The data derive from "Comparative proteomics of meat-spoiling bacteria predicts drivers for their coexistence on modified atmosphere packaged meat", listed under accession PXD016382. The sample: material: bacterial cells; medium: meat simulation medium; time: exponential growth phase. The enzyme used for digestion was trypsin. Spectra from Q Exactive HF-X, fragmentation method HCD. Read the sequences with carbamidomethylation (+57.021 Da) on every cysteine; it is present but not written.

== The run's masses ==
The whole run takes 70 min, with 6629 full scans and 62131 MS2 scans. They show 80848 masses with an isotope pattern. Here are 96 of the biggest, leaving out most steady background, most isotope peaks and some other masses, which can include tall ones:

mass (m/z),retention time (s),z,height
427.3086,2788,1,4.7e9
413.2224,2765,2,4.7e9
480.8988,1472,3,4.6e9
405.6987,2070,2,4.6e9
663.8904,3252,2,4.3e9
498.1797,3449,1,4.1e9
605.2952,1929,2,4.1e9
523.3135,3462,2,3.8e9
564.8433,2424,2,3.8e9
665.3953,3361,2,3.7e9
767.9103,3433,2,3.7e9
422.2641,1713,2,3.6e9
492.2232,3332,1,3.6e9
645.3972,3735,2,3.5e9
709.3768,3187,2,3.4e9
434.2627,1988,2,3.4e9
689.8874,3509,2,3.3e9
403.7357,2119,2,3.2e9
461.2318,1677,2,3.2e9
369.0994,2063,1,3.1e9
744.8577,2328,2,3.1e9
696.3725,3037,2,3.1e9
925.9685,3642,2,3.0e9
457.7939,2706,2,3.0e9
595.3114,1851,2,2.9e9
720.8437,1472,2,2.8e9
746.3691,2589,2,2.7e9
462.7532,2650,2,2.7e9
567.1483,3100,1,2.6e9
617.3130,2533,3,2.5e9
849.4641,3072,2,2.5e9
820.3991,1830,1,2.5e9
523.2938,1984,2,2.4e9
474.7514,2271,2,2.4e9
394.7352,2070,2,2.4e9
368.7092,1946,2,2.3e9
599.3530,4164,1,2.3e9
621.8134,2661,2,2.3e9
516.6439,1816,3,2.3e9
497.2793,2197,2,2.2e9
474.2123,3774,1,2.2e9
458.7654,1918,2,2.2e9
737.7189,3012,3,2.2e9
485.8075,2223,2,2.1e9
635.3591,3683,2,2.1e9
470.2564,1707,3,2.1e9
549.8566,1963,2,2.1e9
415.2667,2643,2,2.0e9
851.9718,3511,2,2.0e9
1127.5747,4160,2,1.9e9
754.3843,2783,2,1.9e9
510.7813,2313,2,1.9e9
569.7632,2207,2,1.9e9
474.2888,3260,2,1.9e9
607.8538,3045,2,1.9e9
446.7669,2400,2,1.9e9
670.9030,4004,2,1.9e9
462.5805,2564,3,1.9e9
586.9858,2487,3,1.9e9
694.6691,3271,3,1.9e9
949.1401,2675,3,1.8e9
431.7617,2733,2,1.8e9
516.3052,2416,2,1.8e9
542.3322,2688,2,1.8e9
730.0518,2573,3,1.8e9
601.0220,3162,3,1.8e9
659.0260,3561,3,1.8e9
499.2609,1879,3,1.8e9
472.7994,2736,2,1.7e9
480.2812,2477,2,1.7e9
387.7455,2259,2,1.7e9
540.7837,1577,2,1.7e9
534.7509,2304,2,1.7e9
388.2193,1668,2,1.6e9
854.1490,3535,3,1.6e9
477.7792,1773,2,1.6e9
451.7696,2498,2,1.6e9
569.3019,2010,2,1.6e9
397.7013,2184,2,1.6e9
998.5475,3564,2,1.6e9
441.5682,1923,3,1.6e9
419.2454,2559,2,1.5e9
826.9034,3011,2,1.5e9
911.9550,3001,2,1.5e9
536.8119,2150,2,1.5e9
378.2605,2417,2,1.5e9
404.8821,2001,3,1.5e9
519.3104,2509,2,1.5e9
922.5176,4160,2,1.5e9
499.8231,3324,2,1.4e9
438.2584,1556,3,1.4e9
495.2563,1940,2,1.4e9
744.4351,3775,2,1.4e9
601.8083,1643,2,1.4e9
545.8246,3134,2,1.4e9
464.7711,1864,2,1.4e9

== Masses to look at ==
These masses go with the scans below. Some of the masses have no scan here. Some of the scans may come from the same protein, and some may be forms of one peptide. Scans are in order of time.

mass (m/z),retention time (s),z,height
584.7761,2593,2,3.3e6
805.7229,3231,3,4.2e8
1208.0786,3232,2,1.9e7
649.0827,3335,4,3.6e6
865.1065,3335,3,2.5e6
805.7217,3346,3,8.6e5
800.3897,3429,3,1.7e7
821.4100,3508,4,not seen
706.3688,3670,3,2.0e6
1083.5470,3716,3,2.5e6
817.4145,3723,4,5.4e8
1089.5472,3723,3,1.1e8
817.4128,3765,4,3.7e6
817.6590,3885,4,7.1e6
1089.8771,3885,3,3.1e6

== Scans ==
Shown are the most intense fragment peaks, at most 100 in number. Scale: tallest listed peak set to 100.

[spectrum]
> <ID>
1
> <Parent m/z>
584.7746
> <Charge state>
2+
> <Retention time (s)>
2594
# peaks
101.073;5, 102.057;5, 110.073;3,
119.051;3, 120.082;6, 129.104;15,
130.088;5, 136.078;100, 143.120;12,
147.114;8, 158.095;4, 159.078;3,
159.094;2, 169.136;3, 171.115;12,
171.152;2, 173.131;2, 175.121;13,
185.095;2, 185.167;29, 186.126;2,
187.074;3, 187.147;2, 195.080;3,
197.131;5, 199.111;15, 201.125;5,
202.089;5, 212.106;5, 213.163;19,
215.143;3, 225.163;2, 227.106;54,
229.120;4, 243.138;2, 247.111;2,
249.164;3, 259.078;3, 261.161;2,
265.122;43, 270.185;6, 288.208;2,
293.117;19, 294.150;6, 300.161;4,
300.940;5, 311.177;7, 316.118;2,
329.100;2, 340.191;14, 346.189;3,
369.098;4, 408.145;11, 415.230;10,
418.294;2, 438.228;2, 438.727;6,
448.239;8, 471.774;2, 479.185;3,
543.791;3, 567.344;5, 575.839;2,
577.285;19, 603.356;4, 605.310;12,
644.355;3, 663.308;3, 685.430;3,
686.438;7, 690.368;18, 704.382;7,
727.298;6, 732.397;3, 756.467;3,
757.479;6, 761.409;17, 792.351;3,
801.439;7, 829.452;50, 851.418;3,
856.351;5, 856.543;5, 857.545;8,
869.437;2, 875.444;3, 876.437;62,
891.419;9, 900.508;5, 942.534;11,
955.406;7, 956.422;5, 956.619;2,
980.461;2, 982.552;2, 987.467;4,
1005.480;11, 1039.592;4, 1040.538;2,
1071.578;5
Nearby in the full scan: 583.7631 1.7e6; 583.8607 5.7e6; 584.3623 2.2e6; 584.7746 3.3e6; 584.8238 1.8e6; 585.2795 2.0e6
Explained peaks:
  102.057 imm. E
  136.078 imm. Y
  158.095 y1-NH3
  175.121 y1
  265.122 a2
  288.208 y2
  293.117 b2
  300.161 internal DAL
  316.118 internal EDA
  408.145 b3
  438.727 y7 2+
  448.239 y3
  479.185 b4
  577.285 y4
  690.368 y5
  761.409 y6
  876.437 y7
  987.467 y8-H2O
  1005.480 y8
Suggested sequence: YEDALECIR (0.99)

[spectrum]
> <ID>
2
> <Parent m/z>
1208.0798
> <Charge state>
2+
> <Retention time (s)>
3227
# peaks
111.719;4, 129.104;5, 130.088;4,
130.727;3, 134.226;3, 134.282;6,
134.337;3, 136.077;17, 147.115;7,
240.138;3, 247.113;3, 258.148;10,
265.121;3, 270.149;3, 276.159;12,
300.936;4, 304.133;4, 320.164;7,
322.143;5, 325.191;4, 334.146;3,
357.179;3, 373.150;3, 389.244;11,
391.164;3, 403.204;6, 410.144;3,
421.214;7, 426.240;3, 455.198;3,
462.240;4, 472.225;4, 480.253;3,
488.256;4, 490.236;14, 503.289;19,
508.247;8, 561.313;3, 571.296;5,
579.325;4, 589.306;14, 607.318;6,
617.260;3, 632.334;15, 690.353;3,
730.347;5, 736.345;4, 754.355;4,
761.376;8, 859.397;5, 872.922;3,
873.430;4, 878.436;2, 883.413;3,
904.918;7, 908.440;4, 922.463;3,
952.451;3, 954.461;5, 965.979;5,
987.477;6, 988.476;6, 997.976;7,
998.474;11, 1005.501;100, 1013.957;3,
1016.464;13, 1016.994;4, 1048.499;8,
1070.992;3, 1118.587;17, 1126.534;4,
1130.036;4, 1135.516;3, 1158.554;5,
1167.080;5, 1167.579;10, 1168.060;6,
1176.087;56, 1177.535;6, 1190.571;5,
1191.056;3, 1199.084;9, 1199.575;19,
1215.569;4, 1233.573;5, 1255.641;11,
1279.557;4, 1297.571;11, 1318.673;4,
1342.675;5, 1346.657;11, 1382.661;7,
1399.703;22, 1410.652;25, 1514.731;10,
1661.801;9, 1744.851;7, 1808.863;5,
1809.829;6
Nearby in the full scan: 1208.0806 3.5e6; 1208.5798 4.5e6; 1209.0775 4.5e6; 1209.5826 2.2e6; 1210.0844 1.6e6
Explained peaks:
  129.104 a2
  130.088 y1-NH3
  136.077 imm. Y
  147.115 y1
  247.113 internal VM(ox)
  258.148 y2-H2O
  265.121 internal YT
  276.159 y2
  304.133 internal GYT-H2O
  320.164 b3
  322.143 internal GYT
  334.146 internal SVM(ox)
  357.179 internal ENL
  389.244 y3
  403.204 b4-H2O
  410.144 internal M(ox)FD
  421.214 b4
  480.253 a5
  490.236 b5-H2O
  503.289 y4
  508.247 b5
  579.325 a6
  589.306 b6-H2O
  607.318 b6
  617.260 internal PFEEN
  632.334 y5
  690.353 b7-CH4SO
  730.347 internal PFEENL
  736.345 b7-H2O
  754.355 b7
  761.376 y6
  872.922 y15-CH4SO 2+
  873.430 y15-CH4SO 2+ isotope
  883.413 b8-H2O
  904.918 y15 2+
  908.440 y7
  922.463 y16-CH4SO 2+
  952.451 b9-CH4SO
  954.461 y16 2+
  965.979 y17-CH4SO 2+
  988.476 y8-NH3
  997.976 y17 2+
  998.474 y17 2+ isotope
  1005.501 y8
  1013.957 b18 2+
  1048.499 y18 2+
  1118.587 y9
  1130.036 y19 2+
  1158.554 y20 2+
  1199.084 p-H2O 2+
  1199.575 p-NH3 2+
  1233.573 b12-CH4SO
  1255.641 y10
  1279.557 b12-H2O
  1297.571 b12
  1342.675 y11
  1346.657 b13-CH4SO
  1382.661 a13
  1399.703 y12
  1410.652 b13
  1514.731 y13
  1661.801 y14
  1744.851 y15-CH4SO
Suggested sequence: VGYTSVM(ox)FDGSHLPFEENLEK (0.99)

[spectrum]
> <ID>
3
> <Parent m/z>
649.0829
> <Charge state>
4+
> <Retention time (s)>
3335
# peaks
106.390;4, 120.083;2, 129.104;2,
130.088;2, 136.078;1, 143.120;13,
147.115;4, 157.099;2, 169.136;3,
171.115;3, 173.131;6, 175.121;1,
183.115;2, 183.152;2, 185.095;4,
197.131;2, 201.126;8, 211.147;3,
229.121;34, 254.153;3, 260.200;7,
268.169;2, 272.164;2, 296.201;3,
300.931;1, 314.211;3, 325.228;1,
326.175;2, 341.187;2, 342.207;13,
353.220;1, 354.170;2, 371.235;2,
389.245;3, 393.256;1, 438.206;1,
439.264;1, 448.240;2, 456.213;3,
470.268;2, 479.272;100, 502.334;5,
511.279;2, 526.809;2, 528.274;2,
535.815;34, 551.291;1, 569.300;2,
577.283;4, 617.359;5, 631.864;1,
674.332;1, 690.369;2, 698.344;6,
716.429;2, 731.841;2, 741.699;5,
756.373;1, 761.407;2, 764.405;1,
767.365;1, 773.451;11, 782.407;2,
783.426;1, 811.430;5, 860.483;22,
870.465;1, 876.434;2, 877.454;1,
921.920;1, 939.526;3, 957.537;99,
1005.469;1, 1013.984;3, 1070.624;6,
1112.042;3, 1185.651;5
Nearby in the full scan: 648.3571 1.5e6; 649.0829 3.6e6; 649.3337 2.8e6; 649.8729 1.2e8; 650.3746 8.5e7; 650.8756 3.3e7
Compared with scan 1, this peptide measures about 1424.77 Da heavier. The peaks in common include scan 1's y1, y3, y4, y5, y6 and y7.
Explained peaks:
  136.078 imm. Y
  143.120 a2
  171.115 b2
  175.121 y1
  254.153 b3-H2O
  272.164 b3
  353.220 b4-H2O
  371.235 b4
  448.240 y3
  577.283 y4
  690.369 y5
  741.699 y19 3+
  761.407 y6
  876.434 y7
  921.920 y15 2+
  1013.984 y17 2+
  1112.042 y19 2+
Suggested sequence: GITVPVALHLDHGDYEDALECIR (0.90)

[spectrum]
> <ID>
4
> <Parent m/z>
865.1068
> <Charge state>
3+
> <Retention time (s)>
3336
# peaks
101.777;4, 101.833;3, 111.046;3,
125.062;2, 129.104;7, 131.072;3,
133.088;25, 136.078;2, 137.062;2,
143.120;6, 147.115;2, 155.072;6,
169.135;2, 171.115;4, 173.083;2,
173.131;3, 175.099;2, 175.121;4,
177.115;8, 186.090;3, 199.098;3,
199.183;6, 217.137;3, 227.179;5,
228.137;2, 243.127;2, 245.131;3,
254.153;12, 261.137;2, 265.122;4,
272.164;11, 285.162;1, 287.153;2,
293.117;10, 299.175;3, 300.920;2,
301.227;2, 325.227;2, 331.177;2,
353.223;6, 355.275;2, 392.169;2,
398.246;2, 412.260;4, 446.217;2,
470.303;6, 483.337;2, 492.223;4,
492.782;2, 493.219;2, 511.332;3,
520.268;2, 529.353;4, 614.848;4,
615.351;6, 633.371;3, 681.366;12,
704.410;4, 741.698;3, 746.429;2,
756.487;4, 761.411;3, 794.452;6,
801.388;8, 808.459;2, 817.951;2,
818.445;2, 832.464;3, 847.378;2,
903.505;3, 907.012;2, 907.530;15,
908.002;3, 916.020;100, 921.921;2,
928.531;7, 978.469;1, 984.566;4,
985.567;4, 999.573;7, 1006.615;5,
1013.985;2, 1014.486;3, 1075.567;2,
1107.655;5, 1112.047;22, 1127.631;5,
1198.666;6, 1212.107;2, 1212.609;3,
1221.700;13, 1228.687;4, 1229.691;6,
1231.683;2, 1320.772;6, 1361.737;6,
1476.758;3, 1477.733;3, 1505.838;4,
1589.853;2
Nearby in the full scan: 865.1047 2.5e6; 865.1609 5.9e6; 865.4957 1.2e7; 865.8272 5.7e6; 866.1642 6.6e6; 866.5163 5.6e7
The same neutral mass as scan 3, at another charge and at about the same time. The peaks in common include that scan's b2, b3, y1, y6, y15 2+, y17 2+ and y19 2+.
Explained peaks:
  136.078 imm. Y
  143.120 a2
  171.115 b2
  175.121 y1
  254.153 b3-H2O
  272.164 b3
  353.223 b4-H2O
  761.411 y6
  921.921 y15 2+
  978.469 y16 2+
  1013.985 y17 2+
  1014.486 y17 2+ isotope
  1112.047 y19 2+
  1212.107 y21 2+
  1212.609 y21 2+ isotope
Suggested sequence: GITVPVALHLDHGDYEDALECIR (0.90)

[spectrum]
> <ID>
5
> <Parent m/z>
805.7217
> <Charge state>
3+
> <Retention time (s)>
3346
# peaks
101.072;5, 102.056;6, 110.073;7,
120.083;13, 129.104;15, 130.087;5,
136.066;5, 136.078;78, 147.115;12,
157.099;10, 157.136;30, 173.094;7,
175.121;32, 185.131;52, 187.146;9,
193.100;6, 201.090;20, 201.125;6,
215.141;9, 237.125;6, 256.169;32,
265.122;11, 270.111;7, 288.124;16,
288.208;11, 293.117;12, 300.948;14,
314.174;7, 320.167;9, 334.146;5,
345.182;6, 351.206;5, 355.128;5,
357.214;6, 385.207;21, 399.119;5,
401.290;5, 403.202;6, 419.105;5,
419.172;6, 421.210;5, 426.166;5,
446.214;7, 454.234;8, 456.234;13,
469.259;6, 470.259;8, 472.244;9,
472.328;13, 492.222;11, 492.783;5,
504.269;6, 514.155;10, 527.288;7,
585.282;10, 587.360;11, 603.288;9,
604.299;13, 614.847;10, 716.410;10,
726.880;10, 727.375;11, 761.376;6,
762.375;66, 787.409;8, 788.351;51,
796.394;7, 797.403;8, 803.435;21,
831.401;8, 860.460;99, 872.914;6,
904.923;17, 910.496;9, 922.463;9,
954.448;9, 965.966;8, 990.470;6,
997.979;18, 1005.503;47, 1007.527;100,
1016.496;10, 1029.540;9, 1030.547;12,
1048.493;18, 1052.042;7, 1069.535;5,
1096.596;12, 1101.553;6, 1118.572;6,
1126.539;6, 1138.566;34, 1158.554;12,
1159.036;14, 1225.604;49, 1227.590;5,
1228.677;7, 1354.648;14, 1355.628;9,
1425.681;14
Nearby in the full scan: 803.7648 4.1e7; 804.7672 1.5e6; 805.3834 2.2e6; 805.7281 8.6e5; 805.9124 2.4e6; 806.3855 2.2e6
The same neutral mass as scan 2, at another charge, but 2 min later. Recurring here: that scan's y6, y8, y9, y15 2+, y16 2+, y17 2+, y18 2+ and y20 2+.
Explained peaks:
  102.056 imm. E
  110.073 imm. H
  120.083 imm. F
  129.104 a2
  130.087 y1-NH3
  136.078 imm. Y
  147.115 y1
  157.099 b2
  320.167 b3
  334.146 internal SVM(ox)
  403.202 b4-H2O
  421.210 b4
  446.214 y7-NH3 2+
  761.376 y6
  831.401 y14 2+
  904.923 y15 2+
  922.463 y16-CH4SO 2+
  954.448 y16 2+
  997.979 y17 2+
  1005.503 y8
  1016.496 y18-CH4SO 2+
  1048.493 y18 2+
  1101.553 y9-NH3
  1118.572 y9
  1126.539 y20-CH4SO 2+
  1158.554 y20 2+
Suggested sequence: VGYTSVM(ox)FDGSHLPFEENLEK (0.99)

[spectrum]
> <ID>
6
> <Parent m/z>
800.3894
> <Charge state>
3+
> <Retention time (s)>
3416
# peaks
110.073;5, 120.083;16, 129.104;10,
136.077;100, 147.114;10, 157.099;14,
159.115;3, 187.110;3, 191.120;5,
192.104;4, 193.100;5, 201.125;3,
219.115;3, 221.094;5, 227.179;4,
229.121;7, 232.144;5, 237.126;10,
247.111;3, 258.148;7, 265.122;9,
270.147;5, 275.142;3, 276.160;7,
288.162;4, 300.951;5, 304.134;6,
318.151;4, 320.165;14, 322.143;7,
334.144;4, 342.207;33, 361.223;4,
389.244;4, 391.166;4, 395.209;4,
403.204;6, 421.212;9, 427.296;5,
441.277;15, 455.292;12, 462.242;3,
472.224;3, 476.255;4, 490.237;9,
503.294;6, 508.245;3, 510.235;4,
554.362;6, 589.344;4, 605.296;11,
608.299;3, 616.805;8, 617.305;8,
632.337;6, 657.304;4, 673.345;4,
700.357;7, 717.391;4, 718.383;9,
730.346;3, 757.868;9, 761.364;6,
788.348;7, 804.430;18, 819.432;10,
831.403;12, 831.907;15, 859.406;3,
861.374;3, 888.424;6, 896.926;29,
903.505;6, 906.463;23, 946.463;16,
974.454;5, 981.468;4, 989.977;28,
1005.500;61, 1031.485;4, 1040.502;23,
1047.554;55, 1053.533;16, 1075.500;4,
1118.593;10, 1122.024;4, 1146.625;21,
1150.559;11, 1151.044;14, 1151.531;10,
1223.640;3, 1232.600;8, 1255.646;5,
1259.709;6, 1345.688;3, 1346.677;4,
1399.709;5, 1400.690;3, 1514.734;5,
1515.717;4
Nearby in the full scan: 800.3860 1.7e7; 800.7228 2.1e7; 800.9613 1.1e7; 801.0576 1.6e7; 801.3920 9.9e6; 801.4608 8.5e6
Relative to scan 5, the neutral mass is about 16.00 Da lighter. The peaks in common include scan 5's b2, b3, b4, y1, y8, y9 and y14 2+. Moved by the same mass, divided by the ion's charge: that scan's y15 2+ to 896.926, y16 2+ to 946.463, y17 2+ to 989.977, y18 2+ to 1040.502, y20 2+ to 1150.559.
Explained peaks:
  110.073 imm. H
  120.083 imm. F
  129.104 a2
  136.077 imm. Y
  147.114 y1
  157.099 b2
  159.115 internal SV-CO
  187.110 internal SV
  193.100 internal GY-CO
  221.094 internal GY
  237.126 internal YT-CO
  247.111 internal YT-H2O
  258.148 y2-H2O
  265.122 internal YT
  270.147 internal TSV-H2O
  276.160 y2
  288.162 internal TSV
  304.134 internal GYT-H2O
  318.151 internal SVM
  320.165 b3
  322.143 internal GYT
  389.244 y3
  395.209 internal GSHL
  403.204 b4-H2O
  421.212 b4
  490.237 b5-H2O
  503.294 y4
  508.245 b5
  632.337 y5
  700.357 y12 2+
  730.346 internal PFEENL
  757.868 y13 2+
  831.403 y14 2+
  831.907 y14 2+ isotope
  888.424 y15-NH3 2+
  896.926 y15 2+
  946.463 y16 2+
  981.468 y17-NH3 2+
  989.977 y17 2+
  1005.500 y8
  1031.485 y18-H2O 2+
  1040.502 y18 2+
  1118.593 y9
  1122.024 y19 2+
  1150.559 y20 2+
  1255.646 y10
  1399.709 y12
  1514.734 y13
Suggested sequence: VGYTSVMFDGSHLPFEENLEK (0.99)

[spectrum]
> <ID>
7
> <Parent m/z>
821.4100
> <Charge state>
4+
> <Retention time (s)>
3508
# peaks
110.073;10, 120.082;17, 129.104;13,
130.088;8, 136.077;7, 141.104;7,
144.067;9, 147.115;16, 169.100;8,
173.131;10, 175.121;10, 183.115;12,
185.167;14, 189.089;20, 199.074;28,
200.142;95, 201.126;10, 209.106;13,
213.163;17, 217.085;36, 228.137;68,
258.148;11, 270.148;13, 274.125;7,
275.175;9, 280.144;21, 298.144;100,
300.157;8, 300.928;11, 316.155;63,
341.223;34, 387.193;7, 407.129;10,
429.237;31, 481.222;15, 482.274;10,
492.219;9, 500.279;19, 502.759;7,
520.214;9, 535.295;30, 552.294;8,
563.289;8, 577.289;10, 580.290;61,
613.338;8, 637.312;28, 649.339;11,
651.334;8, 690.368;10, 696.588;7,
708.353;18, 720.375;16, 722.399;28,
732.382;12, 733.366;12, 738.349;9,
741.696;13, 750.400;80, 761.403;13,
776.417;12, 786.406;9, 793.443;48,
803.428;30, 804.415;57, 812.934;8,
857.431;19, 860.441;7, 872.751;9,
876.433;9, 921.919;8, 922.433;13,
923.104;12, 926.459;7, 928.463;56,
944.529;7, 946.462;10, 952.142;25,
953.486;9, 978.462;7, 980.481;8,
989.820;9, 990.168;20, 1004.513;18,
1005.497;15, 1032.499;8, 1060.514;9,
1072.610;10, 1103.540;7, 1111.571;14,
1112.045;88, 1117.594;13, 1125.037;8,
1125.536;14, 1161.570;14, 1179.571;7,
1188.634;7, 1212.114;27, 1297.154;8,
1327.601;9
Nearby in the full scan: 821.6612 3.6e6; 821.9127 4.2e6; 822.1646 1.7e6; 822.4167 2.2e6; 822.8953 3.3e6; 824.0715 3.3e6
Relative to scan 3, the neutral mass is about 689.31 Da heavier. The peaks in common include scan 3's y1, y4, y5, y6, y7, y15 2+, y19 2+ and y19 3+.
Explained peaks:
  110.073 imm. H
  136.077 imm. Y
  175.121 y1
  200.142 a2
  228.137 b2
  280.144 y4-H2O 2+
  298.144 internal IDS-H2O
  300.157 internal DAL
  316.155 internal IDS
  341.223 b3
  407.129 internal DSM(ox)G
  429.237 internal LIDS
  577.289 y4
  690.368 y5
  741.696 y19 3+
  761.403 y6
  876.433 y7
  921.919 y15 2+
  978.462 y16 2+
  1103.540 y19-NH3 2+
  1112.045 y19 2+
  1161.570 y20 2+
  1212.114 y21 2+
  1297.154 y23 2+
Suggested sequence: NLIDSM(ox)GITVPVALHLDHGDYEDALECIR (0.90)

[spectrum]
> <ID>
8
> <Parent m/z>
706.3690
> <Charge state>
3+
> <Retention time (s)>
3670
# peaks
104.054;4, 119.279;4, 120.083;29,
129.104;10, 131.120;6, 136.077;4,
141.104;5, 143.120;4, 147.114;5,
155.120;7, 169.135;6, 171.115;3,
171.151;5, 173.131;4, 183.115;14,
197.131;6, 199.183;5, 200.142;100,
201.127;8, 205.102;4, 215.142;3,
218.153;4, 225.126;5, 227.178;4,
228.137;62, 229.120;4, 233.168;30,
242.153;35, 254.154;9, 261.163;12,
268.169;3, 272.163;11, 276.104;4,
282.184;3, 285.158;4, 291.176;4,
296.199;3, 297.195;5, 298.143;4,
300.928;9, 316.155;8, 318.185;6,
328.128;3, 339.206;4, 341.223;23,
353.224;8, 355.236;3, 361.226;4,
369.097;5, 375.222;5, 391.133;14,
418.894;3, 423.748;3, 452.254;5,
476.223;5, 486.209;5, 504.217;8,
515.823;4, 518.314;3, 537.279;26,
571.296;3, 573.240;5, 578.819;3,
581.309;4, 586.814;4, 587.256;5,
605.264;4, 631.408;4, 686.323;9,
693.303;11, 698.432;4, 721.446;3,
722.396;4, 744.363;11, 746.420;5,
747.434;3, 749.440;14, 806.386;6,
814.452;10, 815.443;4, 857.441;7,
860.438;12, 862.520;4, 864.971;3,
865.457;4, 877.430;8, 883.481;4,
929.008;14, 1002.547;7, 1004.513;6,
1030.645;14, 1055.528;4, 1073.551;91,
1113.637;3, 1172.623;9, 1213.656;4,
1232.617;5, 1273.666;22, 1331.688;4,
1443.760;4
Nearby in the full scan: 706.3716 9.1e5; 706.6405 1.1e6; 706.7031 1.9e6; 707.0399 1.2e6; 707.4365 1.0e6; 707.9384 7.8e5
Explained peaks:
  104.054 imm. M
  143.120 internal GI-CO
  169.135 internal VP-CO
  171.115 internal GI
  173.131 internal TV-CO
  183.115 internal TV-H2O
  197.131 internal VP
  199.183 internal LI-CO
  200.142 a2
  201.127 internal TV
  215.142 internal IT
  227.178 internal LI
  228.137 b2
  229.120 internal ID
  254.154 internal GIT-H2O
  268.169 internal PVA
  272.163 internal GIT
  276.104 internal SMG
  296.199 internal VPV
  298.143 internal IDS-H2O
  316.155 internal IDS
  328.128 y3
  341.223 b3
  391.133 internal DSMG
  518.314 internal PVALH
  537.279 y10 2+
  586.814 y11 2+
  693.303 y6
  722.396 y14 2+
  806.386 y7
  877.430 y8
  1055.528 y10-H2O
  1073.551 y10
  1172.623 y11
  1273.666 y12
  1443.760 y14
Suggested sequence: NLIDSMGITVPVALHLDHGD (0.99)

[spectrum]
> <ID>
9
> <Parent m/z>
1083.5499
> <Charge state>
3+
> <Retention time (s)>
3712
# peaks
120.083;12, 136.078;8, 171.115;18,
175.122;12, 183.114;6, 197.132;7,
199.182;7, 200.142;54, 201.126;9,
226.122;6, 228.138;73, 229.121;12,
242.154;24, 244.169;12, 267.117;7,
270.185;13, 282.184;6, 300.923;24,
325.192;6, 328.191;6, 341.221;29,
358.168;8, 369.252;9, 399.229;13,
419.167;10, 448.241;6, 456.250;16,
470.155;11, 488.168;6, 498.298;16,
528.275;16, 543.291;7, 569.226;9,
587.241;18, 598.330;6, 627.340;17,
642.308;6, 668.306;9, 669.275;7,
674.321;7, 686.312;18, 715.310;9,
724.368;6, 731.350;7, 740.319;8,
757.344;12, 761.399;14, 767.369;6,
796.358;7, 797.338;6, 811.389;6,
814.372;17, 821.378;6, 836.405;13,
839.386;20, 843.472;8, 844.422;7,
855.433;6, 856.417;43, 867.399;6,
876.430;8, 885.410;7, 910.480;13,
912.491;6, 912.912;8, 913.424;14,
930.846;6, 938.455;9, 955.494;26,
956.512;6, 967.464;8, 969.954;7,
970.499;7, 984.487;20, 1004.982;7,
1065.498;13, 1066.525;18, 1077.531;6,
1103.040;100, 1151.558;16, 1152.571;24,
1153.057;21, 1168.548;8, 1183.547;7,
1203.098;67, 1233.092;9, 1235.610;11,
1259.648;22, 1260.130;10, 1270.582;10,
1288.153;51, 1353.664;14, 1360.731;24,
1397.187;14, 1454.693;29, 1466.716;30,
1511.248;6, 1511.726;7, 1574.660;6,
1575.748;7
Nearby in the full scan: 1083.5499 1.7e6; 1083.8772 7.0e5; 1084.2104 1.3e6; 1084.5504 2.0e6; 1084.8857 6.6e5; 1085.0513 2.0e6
Explained peaks:
  136.078 imm. Y
  171.115 internal GI
  175.122 y1
  183.114 internal TV-H2O
  197.132 internal VP
  200.142 a2
  201.126 internal TV
  228.138 b2
  229.121 internal ID
  341.221 b3
  448.241 y3
  456.250 b4
  543.291 b5
  674.321 b6
  731.350 b7
  761.399 y6
  844.422 b8
  876.430 y7
  912.912 y15 2+
  1004.982 y17 2+
  1077.531 p-H2O 3+
  1103.040 y19 2+
  1152.571 y20 2+
  1168.548 y9
  1203.098 y21 2+
  1235.610 b23-H2O 2+
  1259.648 y22 2+
  1288.153 y23 2+
  1353.664 y24 2+
  1397.187 y25 2+
  1454.693 y26 2+
  1511.248 y27 2+
  1574.660 y13
Suggested sequence: NLIDSMGITVPVALHLD(-h2o)HGDYEDALECIR (0.45); else NLIDSMGITVPVALHLDHGD(-h2o)YEDALECIR (0.45)

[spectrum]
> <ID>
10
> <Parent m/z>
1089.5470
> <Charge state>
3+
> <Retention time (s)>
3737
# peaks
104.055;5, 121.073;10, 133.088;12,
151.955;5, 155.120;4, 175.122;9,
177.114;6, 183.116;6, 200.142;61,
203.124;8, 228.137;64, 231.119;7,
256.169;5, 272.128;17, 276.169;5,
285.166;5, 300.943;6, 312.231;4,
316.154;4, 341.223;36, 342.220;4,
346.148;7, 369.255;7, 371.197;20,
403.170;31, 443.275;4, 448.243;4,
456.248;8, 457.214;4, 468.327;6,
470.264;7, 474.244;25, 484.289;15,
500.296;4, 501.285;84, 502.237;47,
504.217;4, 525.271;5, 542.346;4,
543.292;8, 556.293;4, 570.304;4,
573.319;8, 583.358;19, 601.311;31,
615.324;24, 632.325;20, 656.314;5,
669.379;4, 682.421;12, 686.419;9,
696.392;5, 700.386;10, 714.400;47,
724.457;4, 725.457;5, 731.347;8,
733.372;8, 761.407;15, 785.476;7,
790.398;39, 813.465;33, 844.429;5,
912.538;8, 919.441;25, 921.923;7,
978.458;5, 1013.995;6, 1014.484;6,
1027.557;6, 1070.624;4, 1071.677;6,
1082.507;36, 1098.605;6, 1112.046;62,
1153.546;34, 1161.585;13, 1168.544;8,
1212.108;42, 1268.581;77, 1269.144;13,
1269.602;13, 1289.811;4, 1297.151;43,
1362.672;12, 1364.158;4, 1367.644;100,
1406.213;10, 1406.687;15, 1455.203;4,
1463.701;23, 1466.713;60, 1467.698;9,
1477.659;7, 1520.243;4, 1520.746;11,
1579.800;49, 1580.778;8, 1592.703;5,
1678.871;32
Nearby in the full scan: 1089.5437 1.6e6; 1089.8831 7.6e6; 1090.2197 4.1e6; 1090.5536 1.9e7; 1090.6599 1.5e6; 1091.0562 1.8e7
Compared with scan 7, the neutral mass is about 15.99 Da lighter. Recurring here: scan 7's y1, y6, y15 2+, y16 2+, y19 2+, y20 2+, y21 2+ and y23 2+.
Explained peaks:
  104.055 imm. M
  175.122 y1
  200.142 a2
  228.137 b2
  316.154 internal IDS
  341.223 b3
  403.170 internal LEC
  448.243 y3
  456.248 b4
  525.271 b5-H2O
  543.292 b5
  656.314 b6-H2O
  731.347 b7
  761.407 y6
  844.429 b8
  921.923 y15 2+
  978.458 y16 2+
  1013.995 y17 2+
  1112.046 y19 2+
  1161.585 y20 2+
  1168.544 y9
  1212.108 y21 2+
  1297.151 y23 2+
  1362.672 y24 2+
  1406.213 y25 2+
  1455.203 y26-NH3 2+
  1463.701 y26 2+
  1477.659 y12
  1520.243 y27 2+
  1520.746 y27 2+ isotope
  1592.703 y13
Suggested sequence: NLIDSMGITVPVALHLDHGDYEDALECIR (0.99)

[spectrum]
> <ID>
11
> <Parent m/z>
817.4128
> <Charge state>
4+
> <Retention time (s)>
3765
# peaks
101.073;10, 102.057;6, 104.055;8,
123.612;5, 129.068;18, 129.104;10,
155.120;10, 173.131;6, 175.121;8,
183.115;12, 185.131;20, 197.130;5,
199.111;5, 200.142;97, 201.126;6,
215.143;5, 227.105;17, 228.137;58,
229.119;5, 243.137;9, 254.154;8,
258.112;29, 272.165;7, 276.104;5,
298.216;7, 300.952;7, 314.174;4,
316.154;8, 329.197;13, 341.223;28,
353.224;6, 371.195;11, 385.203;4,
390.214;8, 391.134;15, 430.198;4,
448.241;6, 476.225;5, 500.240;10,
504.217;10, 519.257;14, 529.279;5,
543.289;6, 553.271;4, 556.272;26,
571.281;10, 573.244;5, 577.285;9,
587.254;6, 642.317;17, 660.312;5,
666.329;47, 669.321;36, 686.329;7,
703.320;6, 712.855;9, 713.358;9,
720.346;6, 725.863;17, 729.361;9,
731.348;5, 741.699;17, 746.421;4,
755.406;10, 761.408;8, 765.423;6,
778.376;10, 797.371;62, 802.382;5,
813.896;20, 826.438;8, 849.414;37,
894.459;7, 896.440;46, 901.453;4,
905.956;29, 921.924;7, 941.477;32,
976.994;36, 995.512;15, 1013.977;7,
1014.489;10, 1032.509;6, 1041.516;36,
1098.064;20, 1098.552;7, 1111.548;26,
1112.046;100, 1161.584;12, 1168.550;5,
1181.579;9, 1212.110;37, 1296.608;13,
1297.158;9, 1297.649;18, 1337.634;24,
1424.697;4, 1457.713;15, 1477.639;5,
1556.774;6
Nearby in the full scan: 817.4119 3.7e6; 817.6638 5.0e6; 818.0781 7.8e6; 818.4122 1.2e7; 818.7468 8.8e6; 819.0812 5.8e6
Same neutral mass as scan 10, at another charge and at about the same time. Recurring here: scan 10's y6, y9, y15 2+, y17 2+, y19 2+, y20 2+, y21 2+ and y23 2+.
Explained peaks:
  102.057 imm. E
  104.055 imm. M
  175.121 y1
  200.142 a2
  228.137 b2
  254.154 internal GIT-H2O
  272.165 internal GIT
  276.104 internal SMG
  314.174 internal ALE
  316.154 internal IDS
  341.223 b3
  391.134 internal DSMG
  448.241 y3
  543.289 b5
  577.285 y4
  731.348 b7
  741.699 y19 3+
  761.408 y6
  921.924 y15 2+
  1013.977 y17 2+
  1112.046 y19 2+
  1161.584 y20 2+
  1168.550 y9
  1212.110 y21 2+
  1297.158 y23 2+
  1297.649 y23 2+ isotope
Suggested sequence: NLIDSMGITVPVALHLDHGDYEDALECIR (0.99)
Probable co-eluting peptide: GAELEAAIAAMKDGEVVMFENTR (3+, m/z 818.08): b2 129.068, b3 258.112, b4 371.195, y3 390.214, b5 500.240, y4 519.257, b6 571.281, b7 642.317, y5 666.329, b8 755.406, y6 797.371, b9 826.438, y7 896.440, y8 995.512, y10 1181.579, y11 1296.608, y12 1424.697, b15 1457.713

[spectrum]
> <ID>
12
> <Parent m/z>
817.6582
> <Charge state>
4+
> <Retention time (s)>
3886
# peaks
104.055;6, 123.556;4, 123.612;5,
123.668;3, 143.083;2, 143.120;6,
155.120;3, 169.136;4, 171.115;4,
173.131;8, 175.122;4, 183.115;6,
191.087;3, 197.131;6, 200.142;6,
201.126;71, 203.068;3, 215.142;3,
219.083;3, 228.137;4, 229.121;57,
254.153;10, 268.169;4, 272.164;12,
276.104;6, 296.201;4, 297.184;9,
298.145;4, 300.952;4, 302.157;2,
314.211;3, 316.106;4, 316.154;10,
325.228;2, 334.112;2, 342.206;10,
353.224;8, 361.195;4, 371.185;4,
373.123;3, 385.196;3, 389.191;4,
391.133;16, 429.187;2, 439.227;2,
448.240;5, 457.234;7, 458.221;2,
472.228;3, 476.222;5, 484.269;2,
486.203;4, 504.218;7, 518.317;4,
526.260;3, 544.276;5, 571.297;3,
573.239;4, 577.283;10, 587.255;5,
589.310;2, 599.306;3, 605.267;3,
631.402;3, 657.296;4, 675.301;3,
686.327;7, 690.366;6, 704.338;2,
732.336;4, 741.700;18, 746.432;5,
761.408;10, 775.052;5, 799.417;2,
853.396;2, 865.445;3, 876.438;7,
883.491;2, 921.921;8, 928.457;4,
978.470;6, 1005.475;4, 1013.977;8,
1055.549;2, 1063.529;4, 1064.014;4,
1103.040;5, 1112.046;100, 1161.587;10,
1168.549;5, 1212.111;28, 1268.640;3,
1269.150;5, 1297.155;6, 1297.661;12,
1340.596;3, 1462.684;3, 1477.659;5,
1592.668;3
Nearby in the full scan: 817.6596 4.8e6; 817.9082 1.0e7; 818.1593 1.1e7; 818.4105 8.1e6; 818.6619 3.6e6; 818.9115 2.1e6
Compared with scan 11, the neutral mass is about 0.98 Da heavier. Shared peaks include scan 11's y9, y15 2+, y17 2+, y19 2+, y19 3+, y20 2+, y21 2+ and y23 2+. Shifted by that mass: scan 11's b2 to 229.121, b3 to 342.206, b5 to 544.276, b7 to 732.336.
Explained peaks:
  104.055 imm. M
  143.120 internal GI-CO
  169.136 internal VP-CO
  171.115 internal GI
  175.122 y1
  191.087 internal SM-CO
  197.131 internal VP
  201.126 a2
  203.068 internal DS
  215.142 internal IT
  219.083 internal SM
  229.121 b2
  254.153 internal GIT-H2O
  268.169 internal PVA
  272.164 internal GIT
  276.104 internal SMG
  296.201 internal VPV
  298.145 internal IDS-H2O
  302.157 internal MGI
  314.211 a3
  316.154 internal IDS
  334.112 internal DSM
  342.206 b3
  389.191 internal SMGI
  391.133 internal DSMG
  439.227 b4-H2O
  448.240 y3
  457.234 b4
  518.317 internal PVALH
  526.260 b5-H2O
  544.276 b5
  577.283 y4
  631.402 internal PVALHL
  657.296 b6-H2O
  675.301 b6
  690.366 y5
  704.338 a7
  732.336 b7
  741.700 y19 3+
  761.408 y6
  853.396 y14 2+
  876.438 y7
  921.921 y15 2+
  928.457 b9-H2O
  978.470 y16 2+
  1005.475 y8
  1013.977 y17 2+
  1063.529 y18 2+
  1103.040 y19-H2O 2+
  1112.046 y19 2+
  1161.587 y20 2+
  1168.549 y9
  1212.111 y21 2+
  1268.640 y22 2+
  1269.150 y22 2+ isotope
  1297.155 y23 2+
  1297.661 y23 2+ isotope
  1340.596 y11
  1477.659 y12
  1592.668 y13
Suggested sequence: N(deam)LIDSMGITVPVALHLDHGDYEDALECIR (0.98)

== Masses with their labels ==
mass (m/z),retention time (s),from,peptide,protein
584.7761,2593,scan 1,YEDALECIR,Class II fructose-bisphosphate aldolase (A0AAW9KCY8)
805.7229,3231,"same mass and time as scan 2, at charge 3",VGYTSVM(ox)FDGSHLPFEENLEK,Class II fructose-bisphosphate aldolase (A0AAW9KCY8)
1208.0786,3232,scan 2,VGYTSVM(ox)FDGSHLPFEENLEK,Class II fructose-bisphosphate aldolase (A0AAW9KCY8)
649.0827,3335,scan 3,GITVPVALHLDHGDYEDALECIR,Class II fructose-bisphosphate aldolase (A0AAW9KCY8)
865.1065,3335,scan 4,GITVPVALHLDHGDYEDALECIR,Class II fructose-bisphosphate aldolase (A0AAW9KCY8)
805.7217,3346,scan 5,VGYTSVM(ox)FDGSHLPFEENLEK,Class II fructose-bisphosphate aldolase (A0AAW9KCY8)
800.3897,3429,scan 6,VGYTSVMFDGSHLPFEENLEK,Class II fructose-bisphosphate aldolase (A0AAW9KCY8)
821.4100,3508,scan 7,NLIDSM(ox)GITVPVALHLDHGDYEDALECIR,Class II fructose-bisphosphate aldolase (A0AAW9KCY8)
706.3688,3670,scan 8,NLIDSMGITVPVALHLDHGD,Class II fructose-bisphosphate aldolase (A0AAW9KCY8)
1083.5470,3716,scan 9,NLIDSMGITVPVALHLD(-h2o)HGDYEDALECIR (site uncertain),Class II fructose-bisphosphate aldolase (A0AAW9KCY8)
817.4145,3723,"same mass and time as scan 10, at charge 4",NLIDSMGITVPVALHLDHGDYEDALECIR,Class II fructose-bisphosphate aldolase (A0AAW9KCY8)
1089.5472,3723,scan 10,NLIDSMGITVPVALHLDHGDYEDALECIR,Class II fructose-bisphosphate aldolase (A0AAW9KCY8)
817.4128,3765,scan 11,NLIDSMGITVPVALHLDHGDYEDALECIR,Class II fructose-bisphosphate aldolase (A0AAW9KCY8)
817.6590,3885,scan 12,N(deam)LIDSMGITVPVALHLDHGDYEDALECIR,Class II fructose-bisphosphate aldolase (A0AAW9KCY8)
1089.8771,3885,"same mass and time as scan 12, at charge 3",N(deam)LIDSMGITVPVALHLDHGDYEDALECIR,Class II fructose-bisphosphate aldolase (A0AAW9KCY8)

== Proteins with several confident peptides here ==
- Scans 1, 2, 3, 4, 5, 6, 7, 8, 9, 10, 11 and 12: 5 peptides of Class II fructose-bisphosphate aldolase (RAK27_14945, A0AAW9KCY8). These scans cover residues 69-118 of its 288 residues.